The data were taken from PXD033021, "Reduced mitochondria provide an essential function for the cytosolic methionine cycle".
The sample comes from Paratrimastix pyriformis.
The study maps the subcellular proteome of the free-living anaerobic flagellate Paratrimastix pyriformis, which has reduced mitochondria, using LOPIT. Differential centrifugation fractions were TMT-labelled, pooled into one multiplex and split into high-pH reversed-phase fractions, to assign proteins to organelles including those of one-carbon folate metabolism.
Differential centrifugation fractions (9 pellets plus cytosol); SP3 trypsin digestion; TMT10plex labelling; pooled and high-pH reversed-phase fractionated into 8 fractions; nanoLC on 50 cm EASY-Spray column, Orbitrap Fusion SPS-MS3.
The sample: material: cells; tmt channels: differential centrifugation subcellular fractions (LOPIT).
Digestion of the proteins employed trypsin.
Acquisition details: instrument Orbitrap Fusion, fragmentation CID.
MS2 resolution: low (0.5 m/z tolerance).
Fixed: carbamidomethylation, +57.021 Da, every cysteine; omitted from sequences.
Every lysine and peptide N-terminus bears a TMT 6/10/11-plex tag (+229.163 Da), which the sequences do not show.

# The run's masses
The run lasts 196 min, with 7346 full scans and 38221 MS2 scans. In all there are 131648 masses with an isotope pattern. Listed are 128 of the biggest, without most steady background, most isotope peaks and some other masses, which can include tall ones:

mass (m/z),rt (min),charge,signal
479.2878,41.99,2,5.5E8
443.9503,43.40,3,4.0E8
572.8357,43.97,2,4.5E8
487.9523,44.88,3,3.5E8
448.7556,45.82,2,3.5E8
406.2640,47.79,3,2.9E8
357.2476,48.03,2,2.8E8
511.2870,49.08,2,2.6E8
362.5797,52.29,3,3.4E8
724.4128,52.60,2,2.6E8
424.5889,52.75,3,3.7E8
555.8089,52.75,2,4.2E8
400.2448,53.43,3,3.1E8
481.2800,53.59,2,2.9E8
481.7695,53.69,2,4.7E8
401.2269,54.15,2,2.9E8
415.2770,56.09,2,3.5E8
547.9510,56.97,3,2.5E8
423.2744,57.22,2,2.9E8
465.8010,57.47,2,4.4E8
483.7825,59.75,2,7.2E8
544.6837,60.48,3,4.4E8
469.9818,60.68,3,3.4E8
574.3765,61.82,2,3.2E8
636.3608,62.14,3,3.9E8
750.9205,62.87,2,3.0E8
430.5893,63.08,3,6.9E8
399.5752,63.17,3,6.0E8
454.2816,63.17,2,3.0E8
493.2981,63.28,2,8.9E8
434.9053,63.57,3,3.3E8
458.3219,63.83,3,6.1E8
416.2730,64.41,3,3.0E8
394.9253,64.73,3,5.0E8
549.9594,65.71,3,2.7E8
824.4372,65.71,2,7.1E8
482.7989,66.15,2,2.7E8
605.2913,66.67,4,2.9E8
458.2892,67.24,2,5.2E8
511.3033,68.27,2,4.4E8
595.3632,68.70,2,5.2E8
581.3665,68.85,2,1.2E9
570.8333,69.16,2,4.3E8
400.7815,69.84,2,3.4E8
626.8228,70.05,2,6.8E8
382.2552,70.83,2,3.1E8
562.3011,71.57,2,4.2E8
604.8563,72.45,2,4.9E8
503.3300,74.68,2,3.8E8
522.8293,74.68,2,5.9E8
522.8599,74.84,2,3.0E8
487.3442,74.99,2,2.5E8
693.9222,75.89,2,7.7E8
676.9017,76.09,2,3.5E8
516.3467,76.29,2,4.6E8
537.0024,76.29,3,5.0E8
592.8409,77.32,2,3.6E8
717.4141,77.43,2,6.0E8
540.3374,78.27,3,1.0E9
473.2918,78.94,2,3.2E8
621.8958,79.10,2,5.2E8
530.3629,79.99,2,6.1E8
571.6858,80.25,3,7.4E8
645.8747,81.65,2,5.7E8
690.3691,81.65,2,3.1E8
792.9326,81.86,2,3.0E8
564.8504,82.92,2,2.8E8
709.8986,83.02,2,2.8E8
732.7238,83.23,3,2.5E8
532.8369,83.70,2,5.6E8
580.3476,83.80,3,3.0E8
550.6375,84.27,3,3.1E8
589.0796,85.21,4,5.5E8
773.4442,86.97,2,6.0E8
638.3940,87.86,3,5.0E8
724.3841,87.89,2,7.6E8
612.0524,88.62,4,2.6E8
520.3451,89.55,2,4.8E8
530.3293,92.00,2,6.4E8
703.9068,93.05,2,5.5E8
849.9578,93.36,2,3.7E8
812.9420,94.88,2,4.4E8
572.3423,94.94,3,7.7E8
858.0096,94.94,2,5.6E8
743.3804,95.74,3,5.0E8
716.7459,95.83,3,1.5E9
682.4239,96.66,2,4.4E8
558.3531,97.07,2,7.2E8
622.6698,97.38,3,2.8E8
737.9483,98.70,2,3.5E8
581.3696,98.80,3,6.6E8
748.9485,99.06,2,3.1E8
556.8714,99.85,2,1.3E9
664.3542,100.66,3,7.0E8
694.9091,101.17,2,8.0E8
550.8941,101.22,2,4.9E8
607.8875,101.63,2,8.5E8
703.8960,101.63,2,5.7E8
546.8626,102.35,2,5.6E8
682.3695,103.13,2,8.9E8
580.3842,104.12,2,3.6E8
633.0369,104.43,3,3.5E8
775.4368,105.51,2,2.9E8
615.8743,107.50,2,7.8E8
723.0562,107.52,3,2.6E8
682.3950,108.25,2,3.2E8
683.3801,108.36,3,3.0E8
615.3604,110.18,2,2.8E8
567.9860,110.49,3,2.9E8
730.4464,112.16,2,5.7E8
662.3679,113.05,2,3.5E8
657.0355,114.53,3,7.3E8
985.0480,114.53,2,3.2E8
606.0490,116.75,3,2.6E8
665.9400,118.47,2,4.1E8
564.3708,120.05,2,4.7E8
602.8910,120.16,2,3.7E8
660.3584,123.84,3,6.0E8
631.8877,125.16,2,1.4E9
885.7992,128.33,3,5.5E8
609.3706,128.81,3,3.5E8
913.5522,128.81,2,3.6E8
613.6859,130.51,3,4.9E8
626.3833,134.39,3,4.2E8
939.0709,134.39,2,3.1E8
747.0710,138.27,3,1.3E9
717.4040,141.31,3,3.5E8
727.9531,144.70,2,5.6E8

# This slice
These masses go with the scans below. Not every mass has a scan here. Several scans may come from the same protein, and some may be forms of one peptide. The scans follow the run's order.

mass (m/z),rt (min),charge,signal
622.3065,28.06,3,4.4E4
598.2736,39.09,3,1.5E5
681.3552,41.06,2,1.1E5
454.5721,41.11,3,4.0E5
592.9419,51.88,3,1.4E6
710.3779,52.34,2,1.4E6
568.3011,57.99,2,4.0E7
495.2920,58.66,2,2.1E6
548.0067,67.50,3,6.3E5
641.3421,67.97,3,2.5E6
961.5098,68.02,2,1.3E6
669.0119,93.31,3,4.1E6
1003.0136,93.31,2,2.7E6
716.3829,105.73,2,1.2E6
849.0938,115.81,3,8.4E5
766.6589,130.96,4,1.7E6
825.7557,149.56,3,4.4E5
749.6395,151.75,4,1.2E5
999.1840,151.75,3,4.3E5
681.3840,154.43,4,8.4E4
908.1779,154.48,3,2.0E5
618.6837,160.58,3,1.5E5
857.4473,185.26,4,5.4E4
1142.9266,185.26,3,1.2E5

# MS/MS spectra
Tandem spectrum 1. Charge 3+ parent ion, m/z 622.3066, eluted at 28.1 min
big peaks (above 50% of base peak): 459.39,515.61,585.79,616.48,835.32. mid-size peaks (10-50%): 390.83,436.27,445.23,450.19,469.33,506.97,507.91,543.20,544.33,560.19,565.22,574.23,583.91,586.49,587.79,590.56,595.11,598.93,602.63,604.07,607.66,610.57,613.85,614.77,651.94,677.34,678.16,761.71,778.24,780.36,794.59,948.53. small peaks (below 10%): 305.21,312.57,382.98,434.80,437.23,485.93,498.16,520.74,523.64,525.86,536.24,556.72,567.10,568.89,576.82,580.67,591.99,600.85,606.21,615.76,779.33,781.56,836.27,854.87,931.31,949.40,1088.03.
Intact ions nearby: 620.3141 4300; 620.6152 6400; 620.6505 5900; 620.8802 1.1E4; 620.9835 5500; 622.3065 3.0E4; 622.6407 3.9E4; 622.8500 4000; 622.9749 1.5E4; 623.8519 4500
Interpreted peaks: y6 = 677.34, y7 = 778.24, y8 = 835.32, y9 = 948.53, y10++ = 543.20, y11++ = 607.66, y14++ = 761.71, b6 = 780.36, b6++ = 390.83, b7++ = 459.39, b8++ = 515.61, b10++ = 595.11, b4-NH3 = 498.16, b8-H2O++ = 506.97, b10-H2O++ = 585.79, prec-H2O+++ = 616.48, y6 13C = 678.16, y8 13C = 836.27, y9 13C = 949.40
Top candidate: GGGNHQHLGTPSTCGR (high, 99%)

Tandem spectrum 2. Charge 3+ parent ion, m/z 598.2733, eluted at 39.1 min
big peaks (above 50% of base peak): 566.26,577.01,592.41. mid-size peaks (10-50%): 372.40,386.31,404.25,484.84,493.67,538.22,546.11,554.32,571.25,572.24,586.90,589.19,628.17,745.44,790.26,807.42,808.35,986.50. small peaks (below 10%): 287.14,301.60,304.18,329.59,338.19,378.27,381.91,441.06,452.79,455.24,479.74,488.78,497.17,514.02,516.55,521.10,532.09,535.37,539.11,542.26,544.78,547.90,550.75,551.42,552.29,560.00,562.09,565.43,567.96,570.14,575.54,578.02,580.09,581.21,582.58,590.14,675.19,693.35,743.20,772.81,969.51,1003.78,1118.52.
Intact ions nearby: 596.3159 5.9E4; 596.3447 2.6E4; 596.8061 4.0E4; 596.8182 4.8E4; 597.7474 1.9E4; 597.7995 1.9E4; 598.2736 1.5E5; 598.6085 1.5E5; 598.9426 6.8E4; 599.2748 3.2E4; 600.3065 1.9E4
Interpreted peaks: y4 = 304.18, y5 = 441.06, y6 = 538.22, y7++ = 338.19, y8 = 790.26, y10 = 986.50, b2 = 386.31, b3 = 546.11, b4 = 693.35, b5 = 807.42, b8 = 1118.52, b8++ = 560.00, b9++ = 628.17, b11++ = 745.44, b12+++ = 516.55, b13+++ = 535.37, y10-H2O++ = 484.84, prec-H2O+++ = 592.41, y6 13C = 539.11, b5 13C = 808.35
Top candidate: GVCM(ox)NPVDHPHGGGN (high, 99%)

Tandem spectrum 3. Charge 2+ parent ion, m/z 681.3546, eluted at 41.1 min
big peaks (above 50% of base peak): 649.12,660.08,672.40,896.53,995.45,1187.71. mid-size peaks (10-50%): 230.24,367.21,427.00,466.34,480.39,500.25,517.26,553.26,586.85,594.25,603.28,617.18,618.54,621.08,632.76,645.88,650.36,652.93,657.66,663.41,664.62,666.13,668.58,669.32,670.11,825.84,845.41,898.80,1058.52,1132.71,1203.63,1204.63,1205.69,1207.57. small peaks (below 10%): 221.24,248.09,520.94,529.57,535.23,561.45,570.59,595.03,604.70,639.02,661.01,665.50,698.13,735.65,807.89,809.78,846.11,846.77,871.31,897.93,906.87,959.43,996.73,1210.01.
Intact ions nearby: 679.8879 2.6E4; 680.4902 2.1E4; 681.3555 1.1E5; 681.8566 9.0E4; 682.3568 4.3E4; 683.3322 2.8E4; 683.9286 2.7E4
Interpreted peaks: y4 = 517.26, y7 = 896.53, y8 = 995.45, b1 = 367.21, b2 = 466.34, b3 = 553.26, b5 = 845.41, b6 = 959.43, b6++ = 480.39, b7 = 1058.52, b8 = 1187.71, y4-NH3 = 500.25, b3-H2O = 535.23, prec-H2O++ = 672.40
Top candidate: HVSYENVER (high, 99%)

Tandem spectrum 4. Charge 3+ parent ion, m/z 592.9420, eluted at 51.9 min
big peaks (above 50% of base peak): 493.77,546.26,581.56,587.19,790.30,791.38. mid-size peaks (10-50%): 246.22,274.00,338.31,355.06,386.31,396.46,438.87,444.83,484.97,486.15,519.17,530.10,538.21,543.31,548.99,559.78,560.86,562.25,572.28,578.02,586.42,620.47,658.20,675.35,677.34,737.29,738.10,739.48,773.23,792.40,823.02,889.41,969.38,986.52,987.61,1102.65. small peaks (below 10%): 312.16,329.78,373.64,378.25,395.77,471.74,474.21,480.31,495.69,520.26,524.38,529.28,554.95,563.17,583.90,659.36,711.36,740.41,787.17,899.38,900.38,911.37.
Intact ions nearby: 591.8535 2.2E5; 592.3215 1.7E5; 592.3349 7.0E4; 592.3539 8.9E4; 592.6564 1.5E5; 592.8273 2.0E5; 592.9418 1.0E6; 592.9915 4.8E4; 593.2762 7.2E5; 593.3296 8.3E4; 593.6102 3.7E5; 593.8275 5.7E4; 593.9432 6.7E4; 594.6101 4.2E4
Compared with scan 2, the neutral mass is about 15.99 Da lighter. The peaks in common include scan 2's b2, b3, y6, y7++, y8 and y10. Shifted by that mass, divided by the ion's charge: that scan's b4 to 677.34, b5 to 791.38, b8 to 1102.65, b9++ to 620.47, b11++ to 737.29.
Interpreted peaks: y6 = 538.21, y7 = 675.35, y7++ = 338.31, y8 = 790.30, y8++ = 395.77, y9 = 889.41, y10 = 986.52, y10++ = 493.77, b2 = 386.31, b3 = 546.26, b4 = 677.34, b5 = 791.38, b8 = 1102.65, b9++ = 620.47, b11++ = 737.29, b14++ = 823.02, prec-H2O+++ = 587.19, b5 13C = 792.40, y10 13C = 987.61
Top candidate: GVCMNPVDHPHGGGN (high, 99%)

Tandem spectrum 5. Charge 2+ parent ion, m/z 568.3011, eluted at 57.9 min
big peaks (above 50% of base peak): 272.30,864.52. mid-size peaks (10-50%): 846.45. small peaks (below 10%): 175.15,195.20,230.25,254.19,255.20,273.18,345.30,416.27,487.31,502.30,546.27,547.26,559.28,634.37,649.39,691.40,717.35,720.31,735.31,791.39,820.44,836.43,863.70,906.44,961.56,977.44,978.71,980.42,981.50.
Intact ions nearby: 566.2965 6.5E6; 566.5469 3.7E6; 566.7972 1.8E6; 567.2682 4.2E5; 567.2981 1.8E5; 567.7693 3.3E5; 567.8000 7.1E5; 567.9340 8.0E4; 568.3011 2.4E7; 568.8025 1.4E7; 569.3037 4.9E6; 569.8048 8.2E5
Interpreted peaks: y1 = 175.15, y2 = 272.30, y4 = 502.30, y5 = 649.39, y6 = 720.31, y7 = 791.39, b1 = 345.30, b2 = 416.27, b3 = 487.31, b4 = 634.37, b5 = 735.31, b6 = 864.52, b7 = 961.56, y2-H2O = 254.19, y2-NH3 = 255.20, b5-H2O = 717.35, b6-H2O = 846.45, a6 = 836.43, prec-H2O++ = 559.28
Top candidate: DAAFTEPR (high, 99%)

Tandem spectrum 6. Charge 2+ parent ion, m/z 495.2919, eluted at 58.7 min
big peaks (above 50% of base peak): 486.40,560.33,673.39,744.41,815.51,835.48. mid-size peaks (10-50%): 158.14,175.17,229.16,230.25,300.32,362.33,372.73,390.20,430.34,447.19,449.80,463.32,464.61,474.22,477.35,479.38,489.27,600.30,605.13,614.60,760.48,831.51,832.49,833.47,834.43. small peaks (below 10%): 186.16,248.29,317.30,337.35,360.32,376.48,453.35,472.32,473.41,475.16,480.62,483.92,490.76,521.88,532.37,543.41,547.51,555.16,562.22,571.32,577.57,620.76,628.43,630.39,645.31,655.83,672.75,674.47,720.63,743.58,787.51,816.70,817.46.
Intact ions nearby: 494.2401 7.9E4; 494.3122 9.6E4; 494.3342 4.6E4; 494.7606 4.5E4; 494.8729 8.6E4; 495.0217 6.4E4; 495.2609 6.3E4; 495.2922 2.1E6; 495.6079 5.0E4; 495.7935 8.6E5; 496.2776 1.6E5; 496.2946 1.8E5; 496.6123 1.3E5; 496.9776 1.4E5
Interpreted peaks: y1 = 175.17, y3 = 317.30, y4 = 430.34, y5 = 543.41, y6 = 600.30, b1 = 390.20, b2 = 447.19, b3 = 560.33, b4 = 673.39, b5 = 744.41, b6 = 815.51, y1-NH3 = 158.14, y2-NH3 = 229.16, a1 = 362.33, a3 = 532.37, a6 = 787.51, prec-H2O++ = 486.40, b4 13C = 674.47, b6 13C = 816.70
Top candidate: CGLIAAR (high, 99%)

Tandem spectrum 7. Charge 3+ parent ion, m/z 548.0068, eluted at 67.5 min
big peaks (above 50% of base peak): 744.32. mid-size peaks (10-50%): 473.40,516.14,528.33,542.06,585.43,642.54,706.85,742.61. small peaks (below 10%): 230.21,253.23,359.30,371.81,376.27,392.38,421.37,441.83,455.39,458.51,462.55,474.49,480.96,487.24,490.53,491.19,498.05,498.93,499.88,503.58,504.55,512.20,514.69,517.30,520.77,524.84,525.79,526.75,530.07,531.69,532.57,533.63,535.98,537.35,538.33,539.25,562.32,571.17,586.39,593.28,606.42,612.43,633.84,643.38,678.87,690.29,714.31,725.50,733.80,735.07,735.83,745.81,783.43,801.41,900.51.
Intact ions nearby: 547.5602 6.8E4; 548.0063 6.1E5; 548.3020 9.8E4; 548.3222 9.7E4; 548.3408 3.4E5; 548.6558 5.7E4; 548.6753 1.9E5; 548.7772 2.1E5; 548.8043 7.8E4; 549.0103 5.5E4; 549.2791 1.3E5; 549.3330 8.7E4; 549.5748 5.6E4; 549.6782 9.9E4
Interpreted peaks: nothing assigned
Top candidate: no confident match

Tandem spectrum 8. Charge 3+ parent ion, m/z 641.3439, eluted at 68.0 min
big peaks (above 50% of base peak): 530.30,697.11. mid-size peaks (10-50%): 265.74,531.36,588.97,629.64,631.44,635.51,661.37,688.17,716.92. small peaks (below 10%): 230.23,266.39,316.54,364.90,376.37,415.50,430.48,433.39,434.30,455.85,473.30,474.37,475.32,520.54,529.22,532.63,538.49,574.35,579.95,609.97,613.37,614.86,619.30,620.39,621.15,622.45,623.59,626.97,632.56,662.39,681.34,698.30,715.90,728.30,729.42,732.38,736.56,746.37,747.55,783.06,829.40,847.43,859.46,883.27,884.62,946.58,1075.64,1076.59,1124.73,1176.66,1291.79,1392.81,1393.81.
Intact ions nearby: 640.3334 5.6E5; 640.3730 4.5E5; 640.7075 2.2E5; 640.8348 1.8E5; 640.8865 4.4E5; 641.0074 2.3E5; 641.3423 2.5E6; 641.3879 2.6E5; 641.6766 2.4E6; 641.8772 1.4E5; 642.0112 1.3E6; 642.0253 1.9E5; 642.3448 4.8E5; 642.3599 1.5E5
Interpreted peaks: y1 = 376.37, y2 = 433.39, y3 = 530.30, y3++ = 265.74, y4 = 631.44, y5 = 746.37, y6 = 847.43, b4 = 574.35, b5 = 661.37, b7 = 859.46, b8 = 946.58, b9 = 1075.64, b9++ = 538.49, b10 = 1176.66, b10++ = 588.97, b11 = 1291.79, b12 = 1392.81, b12++ = 697.11, y4-H2O = 613.37, y6-H2O = 829.40, b12-H2O++ = 688.17, y2-H2O or y6-H2O++ = 415.50, prec-H2O+++ = 635.51, y2 13C = 434.30, y3 13C = 531.36, b5 13C = 662.39, y5 13C = 747.55, b9 13C = 1076.59
Top candidate: SIGSSPTSETDTPGK (high, 99%)

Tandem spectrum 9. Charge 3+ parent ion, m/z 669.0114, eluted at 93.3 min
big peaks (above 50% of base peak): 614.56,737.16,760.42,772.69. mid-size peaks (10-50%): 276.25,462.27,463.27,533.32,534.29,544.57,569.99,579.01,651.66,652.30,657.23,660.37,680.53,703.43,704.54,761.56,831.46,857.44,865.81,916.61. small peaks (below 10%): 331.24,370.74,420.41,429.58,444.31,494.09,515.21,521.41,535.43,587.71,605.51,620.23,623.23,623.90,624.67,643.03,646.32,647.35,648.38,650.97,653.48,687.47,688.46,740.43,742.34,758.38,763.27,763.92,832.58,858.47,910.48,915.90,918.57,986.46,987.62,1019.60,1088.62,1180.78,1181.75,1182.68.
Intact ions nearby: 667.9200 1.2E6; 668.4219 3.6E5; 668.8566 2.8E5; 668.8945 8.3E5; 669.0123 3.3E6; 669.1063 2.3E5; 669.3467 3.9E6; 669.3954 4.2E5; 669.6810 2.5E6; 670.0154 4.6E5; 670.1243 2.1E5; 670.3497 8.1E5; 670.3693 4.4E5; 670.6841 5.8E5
Interpreted peaks: y2 = 276.25, y3 = 462.27, y4 = 533.32, y5 = 646.32, y6 = 703.43, y7 = 760.42, y8 = 831.46, y9 = 918.57, y10 = 1019.60, b1 = 331.24, b6 = 758.38, b7 = 857.44, b8 = 986.46, b9++ = 544.57, b12++ = 652.30, b13++ = 680.53, b14++ = 737.16, b15++ = 772.69, b16++ = 865.81, b17++ = 915.90, y3-H2O = 444.31, y4-H2O = 515.21, y7-H2O = 742.34, y14-H2O++ = 687.47, b6-H2O = 740.43, b10-H2O++ = 579.01, b11-H2O++ = 614.56, b12-H2O++ = 643.03, y3 13C = 463.27, y4 13C = 534.29, y6 13C = 704.54, y7 13C = 761.56, y8 13C = 832.58, b7 13C = 858.47
Top candidate: TGPEGSVETSAGGLAWTR (high, 99%)

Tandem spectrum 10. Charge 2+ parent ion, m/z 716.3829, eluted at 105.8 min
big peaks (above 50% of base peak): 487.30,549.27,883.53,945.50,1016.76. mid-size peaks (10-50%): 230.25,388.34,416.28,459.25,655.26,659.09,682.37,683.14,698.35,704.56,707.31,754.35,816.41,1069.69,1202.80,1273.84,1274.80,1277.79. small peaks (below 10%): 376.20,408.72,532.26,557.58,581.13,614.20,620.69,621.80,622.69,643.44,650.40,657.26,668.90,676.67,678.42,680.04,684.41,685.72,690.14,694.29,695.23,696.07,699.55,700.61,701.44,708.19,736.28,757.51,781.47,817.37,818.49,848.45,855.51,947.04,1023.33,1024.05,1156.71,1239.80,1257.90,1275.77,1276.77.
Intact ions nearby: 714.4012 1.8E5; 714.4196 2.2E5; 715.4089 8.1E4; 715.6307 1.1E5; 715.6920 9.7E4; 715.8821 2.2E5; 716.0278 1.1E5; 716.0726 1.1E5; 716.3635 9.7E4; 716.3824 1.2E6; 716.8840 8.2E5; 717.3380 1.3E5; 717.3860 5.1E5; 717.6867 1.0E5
Interpreted peaks: y4 = 549.27, y5 = 678.42, y7 = 848.45, y8 = 945.50, y9 = 1016.76, b1 = 416.28, b2 = 487.30, b4 = 655.26, b5 = 754.35, b6 = 883.53, b7 = 1069.69, b8 = 1156.71, y4-NH3 = 532.26, b9-H2O = 1239.80, a1 = 388.34, a2 = 459.25, a6 = 855.51, prec-H2O++ = 707.31
Top candidate: WAPAVEWSTR (high, 99%)

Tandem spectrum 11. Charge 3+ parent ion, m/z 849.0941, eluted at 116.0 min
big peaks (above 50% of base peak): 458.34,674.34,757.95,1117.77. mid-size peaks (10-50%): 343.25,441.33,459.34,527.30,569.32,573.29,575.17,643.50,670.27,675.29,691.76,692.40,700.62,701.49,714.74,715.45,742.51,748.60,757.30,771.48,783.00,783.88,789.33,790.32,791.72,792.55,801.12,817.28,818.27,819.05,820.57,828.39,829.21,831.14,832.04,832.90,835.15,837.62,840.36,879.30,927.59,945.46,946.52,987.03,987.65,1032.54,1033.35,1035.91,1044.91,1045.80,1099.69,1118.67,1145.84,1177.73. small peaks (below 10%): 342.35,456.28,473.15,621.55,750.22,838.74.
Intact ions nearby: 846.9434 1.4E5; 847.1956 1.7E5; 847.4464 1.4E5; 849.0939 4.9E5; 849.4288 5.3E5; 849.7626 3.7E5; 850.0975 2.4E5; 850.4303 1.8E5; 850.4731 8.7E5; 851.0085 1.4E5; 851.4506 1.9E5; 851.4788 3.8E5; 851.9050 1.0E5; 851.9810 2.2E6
Interpreted peaks: y4 = 458.34, y5 = 573.29, y6 = 674.34, y7 = 789.33, y9 = 945.46, y10 = 1032.54, b1 = 343.25, b2 = 456.28, b3 = 527.30, b5 = 771.48, b11++ = 643.50, b12++ = 700.62, b13++ = 757.30, b14++ = 801.12, b18++ = 987.03, y8-H2O = 828.39, y4 13C = 459.34, y6 13C = 675.29, y7 13C = 790.32, y8-H2O 13C = 829.21, y9 13C = 946.52, y10 13C = 1033.35
Top candidate: LLAM(ox)PSDGSPADLSVGDTDPSVR (high, 99%)

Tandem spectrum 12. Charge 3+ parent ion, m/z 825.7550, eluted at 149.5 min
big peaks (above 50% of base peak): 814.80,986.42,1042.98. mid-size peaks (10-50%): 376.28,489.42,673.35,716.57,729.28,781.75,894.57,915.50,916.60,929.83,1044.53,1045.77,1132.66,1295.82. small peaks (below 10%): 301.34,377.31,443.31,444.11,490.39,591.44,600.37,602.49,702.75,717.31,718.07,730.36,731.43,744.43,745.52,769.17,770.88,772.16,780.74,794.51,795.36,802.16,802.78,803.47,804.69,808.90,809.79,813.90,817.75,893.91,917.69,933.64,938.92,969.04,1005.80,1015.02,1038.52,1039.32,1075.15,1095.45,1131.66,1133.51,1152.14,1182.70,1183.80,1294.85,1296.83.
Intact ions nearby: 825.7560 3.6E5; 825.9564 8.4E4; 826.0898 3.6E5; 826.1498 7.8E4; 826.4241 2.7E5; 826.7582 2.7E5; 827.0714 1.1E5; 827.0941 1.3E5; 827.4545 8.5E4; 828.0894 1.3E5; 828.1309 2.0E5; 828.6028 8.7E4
Interpreted peaks: y5 = 600.37, y6 = 729.28, y8 = 1044.53, b2 = 443.31, b8 = 1131.66, b10++ or y17+++ = 716.57, y12++ or b11++ = 780.74, y7 or b6 = 915.50, b13-H2O++ or b13-NH3++ = 929.83
Top candidate: VNPFDITDYHEWEQAIIR (high, 99%)

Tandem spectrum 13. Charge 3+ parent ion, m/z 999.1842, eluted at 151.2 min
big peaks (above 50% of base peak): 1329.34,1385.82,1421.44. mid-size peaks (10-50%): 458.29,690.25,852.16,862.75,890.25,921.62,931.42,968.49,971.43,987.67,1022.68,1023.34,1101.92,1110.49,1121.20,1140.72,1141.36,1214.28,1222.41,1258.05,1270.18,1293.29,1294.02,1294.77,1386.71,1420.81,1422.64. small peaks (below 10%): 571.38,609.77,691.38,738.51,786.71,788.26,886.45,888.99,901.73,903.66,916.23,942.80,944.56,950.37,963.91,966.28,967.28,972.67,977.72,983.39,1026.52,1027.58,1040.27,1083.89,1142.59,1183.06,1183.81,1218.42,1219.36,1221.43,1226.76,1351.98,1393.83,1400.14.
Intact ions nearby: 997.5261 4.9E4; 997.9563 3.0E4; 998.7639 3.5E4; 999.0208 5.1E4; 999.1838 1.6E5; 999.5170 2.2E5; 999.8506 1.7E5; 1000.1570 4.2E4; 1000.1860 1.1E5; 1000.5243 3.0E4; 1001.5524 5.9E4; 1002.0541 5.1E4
Interpreted peaks: y9 = 944.56, y18++ = 987.67, y19++ = 1023.34, b2 = 458.29, b3 = 571.38, b5 = 788.26, b16++ = 1026.52, b18++ = 1140.72, b19++ = 1222.41, b20++ = 1258.05, b21++ = 1293.29, b24++ = 1420.81
Top candidate: IDLGCYAPVAWPPRPEIDYAAALAH (high, 99%)

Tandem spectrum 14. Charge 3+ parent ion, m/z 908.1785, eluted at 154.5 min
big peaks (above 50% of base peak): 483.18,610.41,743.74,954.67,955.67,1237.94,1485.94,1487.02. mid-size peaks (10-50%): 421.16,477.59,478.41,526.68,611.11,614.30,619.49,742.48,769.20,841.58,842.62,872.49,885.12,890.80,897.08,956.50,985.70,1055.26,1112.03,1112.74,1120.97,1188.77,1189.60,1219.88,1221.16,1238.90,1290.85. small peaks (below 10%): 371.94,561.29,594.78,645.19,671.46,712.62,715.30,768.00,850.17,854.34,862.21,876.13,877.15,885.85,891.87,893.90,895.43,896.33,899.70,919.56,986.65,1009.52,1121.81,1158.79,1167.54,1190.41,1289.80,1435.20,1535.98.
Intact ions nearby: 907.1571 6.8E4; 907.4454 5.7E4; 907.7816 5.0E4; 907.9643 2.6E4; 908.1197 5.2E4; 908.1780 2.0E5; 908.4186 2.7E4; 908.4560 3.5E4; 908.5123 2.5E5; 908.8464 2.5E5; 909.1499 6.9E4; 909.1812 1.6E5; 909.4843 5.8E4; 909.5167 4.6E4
Interpreted peaks: y5 = 483.18, y6 = 614.30, y7 = 715.30, y9 = 919.56, y12 = 1188.77, y12++ = 594.78, y13 = 1289.80, y13++ = 645.19, y15 = 1485.94, y15++ = 743.74, y18++ = 885.12, b5 = 671.46, b6 = 742.48, b6++ = 371.94, b7 = 841.58, b8 = 954.67, b11 = 1237.94, b11++ = 619.49, b14++ = 768.00, b21++ = 1120.97, y18-H2O++ = 876.13, b11-H2O = 1219.88, b21-H2O++ = 1112.03, y22++ or b20++ = 1055.26, b7 13C = 842.62, b8 13C = 955.67, y12 13C = 1189.60, b11 13C = 1238.90
Top candidate: ILASGAVLPSVPVTPTAGFTMPGPGR (high, 99%)

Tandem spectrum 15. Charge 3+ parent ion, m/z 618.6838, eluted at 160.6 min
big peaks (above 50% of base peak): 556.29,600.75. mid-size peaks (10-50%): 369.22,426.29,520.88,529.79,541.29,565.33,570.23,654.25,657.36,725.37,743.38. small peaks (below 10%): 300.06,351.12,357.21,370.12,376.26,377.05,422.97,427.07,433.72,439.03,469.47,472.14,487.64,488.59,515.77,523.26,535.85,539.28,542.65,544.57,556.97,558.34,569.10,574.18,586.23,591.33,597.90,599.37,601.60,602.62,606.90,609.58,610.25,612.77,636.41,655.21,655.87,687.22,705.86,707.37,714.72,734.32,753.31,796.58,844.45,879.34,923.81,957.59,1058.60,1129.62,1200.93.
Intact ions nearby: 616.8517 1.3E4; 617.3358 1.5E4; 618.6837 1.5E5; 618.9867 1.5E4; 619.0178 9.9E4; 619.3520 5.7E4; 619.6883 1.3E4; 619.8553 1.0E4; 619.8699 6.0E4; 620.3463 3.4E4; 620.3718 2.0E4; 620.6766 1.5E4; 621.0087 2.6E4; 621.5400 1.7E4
Interpreted peaks: y3 = 369.22, y4 = 426.29, y5 = 541.29, y6 = 654.25, y7 = 725.37, y8 = 796.58, b5 = 844.45, b6 = 957.59, b7 = 1058.60, b7++ = 529.79, b8 = 1129.62, b8++ = 565.33, b9++ = 600.75, b10++ = 657.36, b12++ = 743.38, y5-H2O = 523.26, y6-H2O = 636.41, y7-H2O = 707.37, b7-H2O++ = 520.88, b8-H2O++ = 556.29, b11-H2O++ = 705.86, prec-H2O+++ = 612.77, y3 13C = 370.12, y6 13C = 655.21
Top candidate: LLIDCLTAALDGPPR (high, 99%)

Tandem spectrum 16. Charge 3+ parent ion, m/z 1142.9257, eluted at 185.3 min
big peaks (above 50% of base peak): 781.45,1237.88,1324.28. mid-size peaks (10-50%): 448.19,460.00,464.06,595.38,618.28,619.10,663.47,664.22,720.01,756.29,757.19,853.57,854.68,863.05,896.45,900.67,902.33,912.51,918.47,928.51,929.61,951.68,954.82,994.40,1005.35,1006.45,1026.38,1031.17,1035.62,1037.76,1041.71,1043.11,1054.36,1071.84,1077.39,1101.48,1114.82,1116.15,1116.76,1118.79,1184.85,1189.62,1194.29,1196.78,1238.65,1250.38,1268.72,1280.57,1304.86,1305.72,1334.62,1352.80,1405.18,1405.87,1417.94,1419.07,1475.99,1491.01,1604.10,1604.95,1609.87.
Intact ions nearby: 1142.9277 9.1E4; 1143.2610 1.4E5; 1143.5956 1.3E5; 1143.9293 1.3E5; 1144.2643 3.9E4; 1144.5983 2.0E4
Interpreted peaks: y4 = 448.19, y6 = 618.28, y7 = 781.45, y8 = 928.51, y9 = 1041.71, y11 = 1237.88, y12 = 1352.80, y14 = 1609.87, y16++ = 912.51, b4 = 663.47, b7 = 918.47, b9 = 1118.79, b10 = 1189.62, b12 = 1417.94, b14 = 1604.10, b22++ = 1250.38, b21-H2O++ = 1184.85, b16-H2O++ or b7-H2O = 900.67, b11 or y24++ = 1304.86, y6 13C = 619.10, b12 13C = 1419.07, b14 13C = 1604.95
Top candidate: YAAQGVVSLADLGETLEQDPVLFYGLGTDR (high, 99%)

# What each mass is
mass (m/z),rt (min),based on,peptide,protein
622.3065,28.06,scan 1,GGGNHQHLGTPSTCGR,60S ribosomal protein L8-3 (A0ABQ8UP62)
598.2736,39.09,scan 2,GVCM(ox)NPVDHPHGGGN,60S ribosomal protein L8-3 (A0ABQ8UP62)
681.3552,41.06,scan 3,HVSYENVER,Ras-related protein Rab-11B (A0ABQ8UGR0)
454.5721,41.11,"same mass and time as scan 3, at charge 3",HVSYENVER,Ras-related protein Rab-11B (A0ABQ8UGR0)
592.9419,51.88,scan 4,GVCMNPVDHPHGGGN,60S ribosomal protein L8-3 (A0ABQ8UP62)
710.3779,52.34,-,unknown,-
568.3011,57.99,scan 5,DAAFTEPR,Uncharacterized protein (A0ABQ8UFD2)
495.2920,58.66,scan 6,CGLIAAR,60S ribosomal protein L8-3 (A0ABQ8UP62)
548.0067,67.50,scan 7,unknown,-
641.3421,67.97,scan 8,SIGSSPTSETDTPGK,Uncharacterized protein (A0ABQ8UIT2)
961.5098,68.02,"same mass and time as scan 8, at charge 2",SIGSSPTSETDTPGK,Uncharacterized protein (A0ABQ8UIT2)
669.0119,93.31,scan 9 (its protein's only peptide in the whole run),TGPEGSVETSAGGLAWTR,Uncharacterized protein (A0ABQ8UV65) (rests on one peptide)
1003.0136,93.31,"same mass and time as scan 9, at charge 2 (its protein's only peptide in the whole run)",TGPEGSVETSAGGLAWTR,Uncharacterized protein (A0ABQ8UV65) (rests on one peptide)
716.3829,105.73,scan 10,WAPAVEWSTR,TmcB/TmcC TPR repeats domain-containing protein (A0ABQ8U7H7)
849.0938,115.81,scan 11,LLAM(ox)PSDGSPADLSVGDTDPSVR,Uncharacterized protein (A0ABQ8UFD2)
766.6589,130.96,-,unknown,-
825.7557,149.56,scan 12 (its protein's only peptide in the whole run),VNPFDITDYHEWEQAIIR,CSC1/OSCA1-like cytosolic domain-containing protein (A0ABQ8UG22) (rests on one peptide)
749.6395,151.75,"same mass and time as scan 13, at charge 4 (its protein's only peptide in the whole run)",IDLGCYAPVAWPPRPEIDYAAALAH,Aminoacyl tRNA synthase complex-interacting multifunctional protein 1 (A0ABQ8UN33) (rests on one peptide)
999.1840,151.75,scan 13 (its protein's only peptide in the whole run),IDLGCYAPVAWPPRPEIDYAAALAH,Aminoacyl tRNA synthase complex-interacting multifunctional protein 1 (A0ABQ8UN33) (rests on one peptide)
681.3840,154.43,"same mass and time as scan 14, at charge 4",ILASGAVLPSVPVTPTAGFTMPGPGR,TmcB/TmcC TPR repeats domain-containing protein (A0ABQ8U7H7)
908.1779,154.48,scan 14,ILASGAVLPSVPVTPTAGFTMPGPGR,TmcB/TmcC TPR repeats domain-containing protein (A0ABQ8U7H7)
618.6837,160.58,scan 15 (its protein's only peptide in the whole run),LLIDCLTAALDGPPR,Virilizer N-terminal domain-containing protein (A0ABQ8UEI6) (rests on one peptide)
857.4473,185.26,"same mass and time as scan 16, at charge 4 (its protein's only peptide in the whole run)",YAAQGVVSLADLGETLEQDPVLFYGLGTDR,Uncharacterized protein (A0ABQ8UG00) (rests on one peptide)
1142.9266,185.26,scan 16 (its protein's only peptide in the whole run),YAAQGVVSLADLGETLEQDPVLFYGLGTDR,Uncharacterized protein (A0ABQ8UG00) (rests on one peptide)

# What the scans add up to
- Scans 1, 2, 4 and 6: 3 peptides of 60S ribosomal protein L8-3 (PAPYR_2809, A0ABQ8UP62). These scans cover residues 694-720 and 728-734 of its 748 residues.
- Scans 5 and 11: 2 peptides of Uncharacterized protein (PAPYR_8355, A0ABQ8UFD2). These scans cover residues 276-283 and 326-348 of its 455 residues.
- Scans 10 and 14: 2 peptides of TmcB/TmcC TPR repeats domain-containing protein (PAPYR_10577, A0ABQ8U7H7). These scans cover residues 346-371 and 451-460 of its 1948 residues.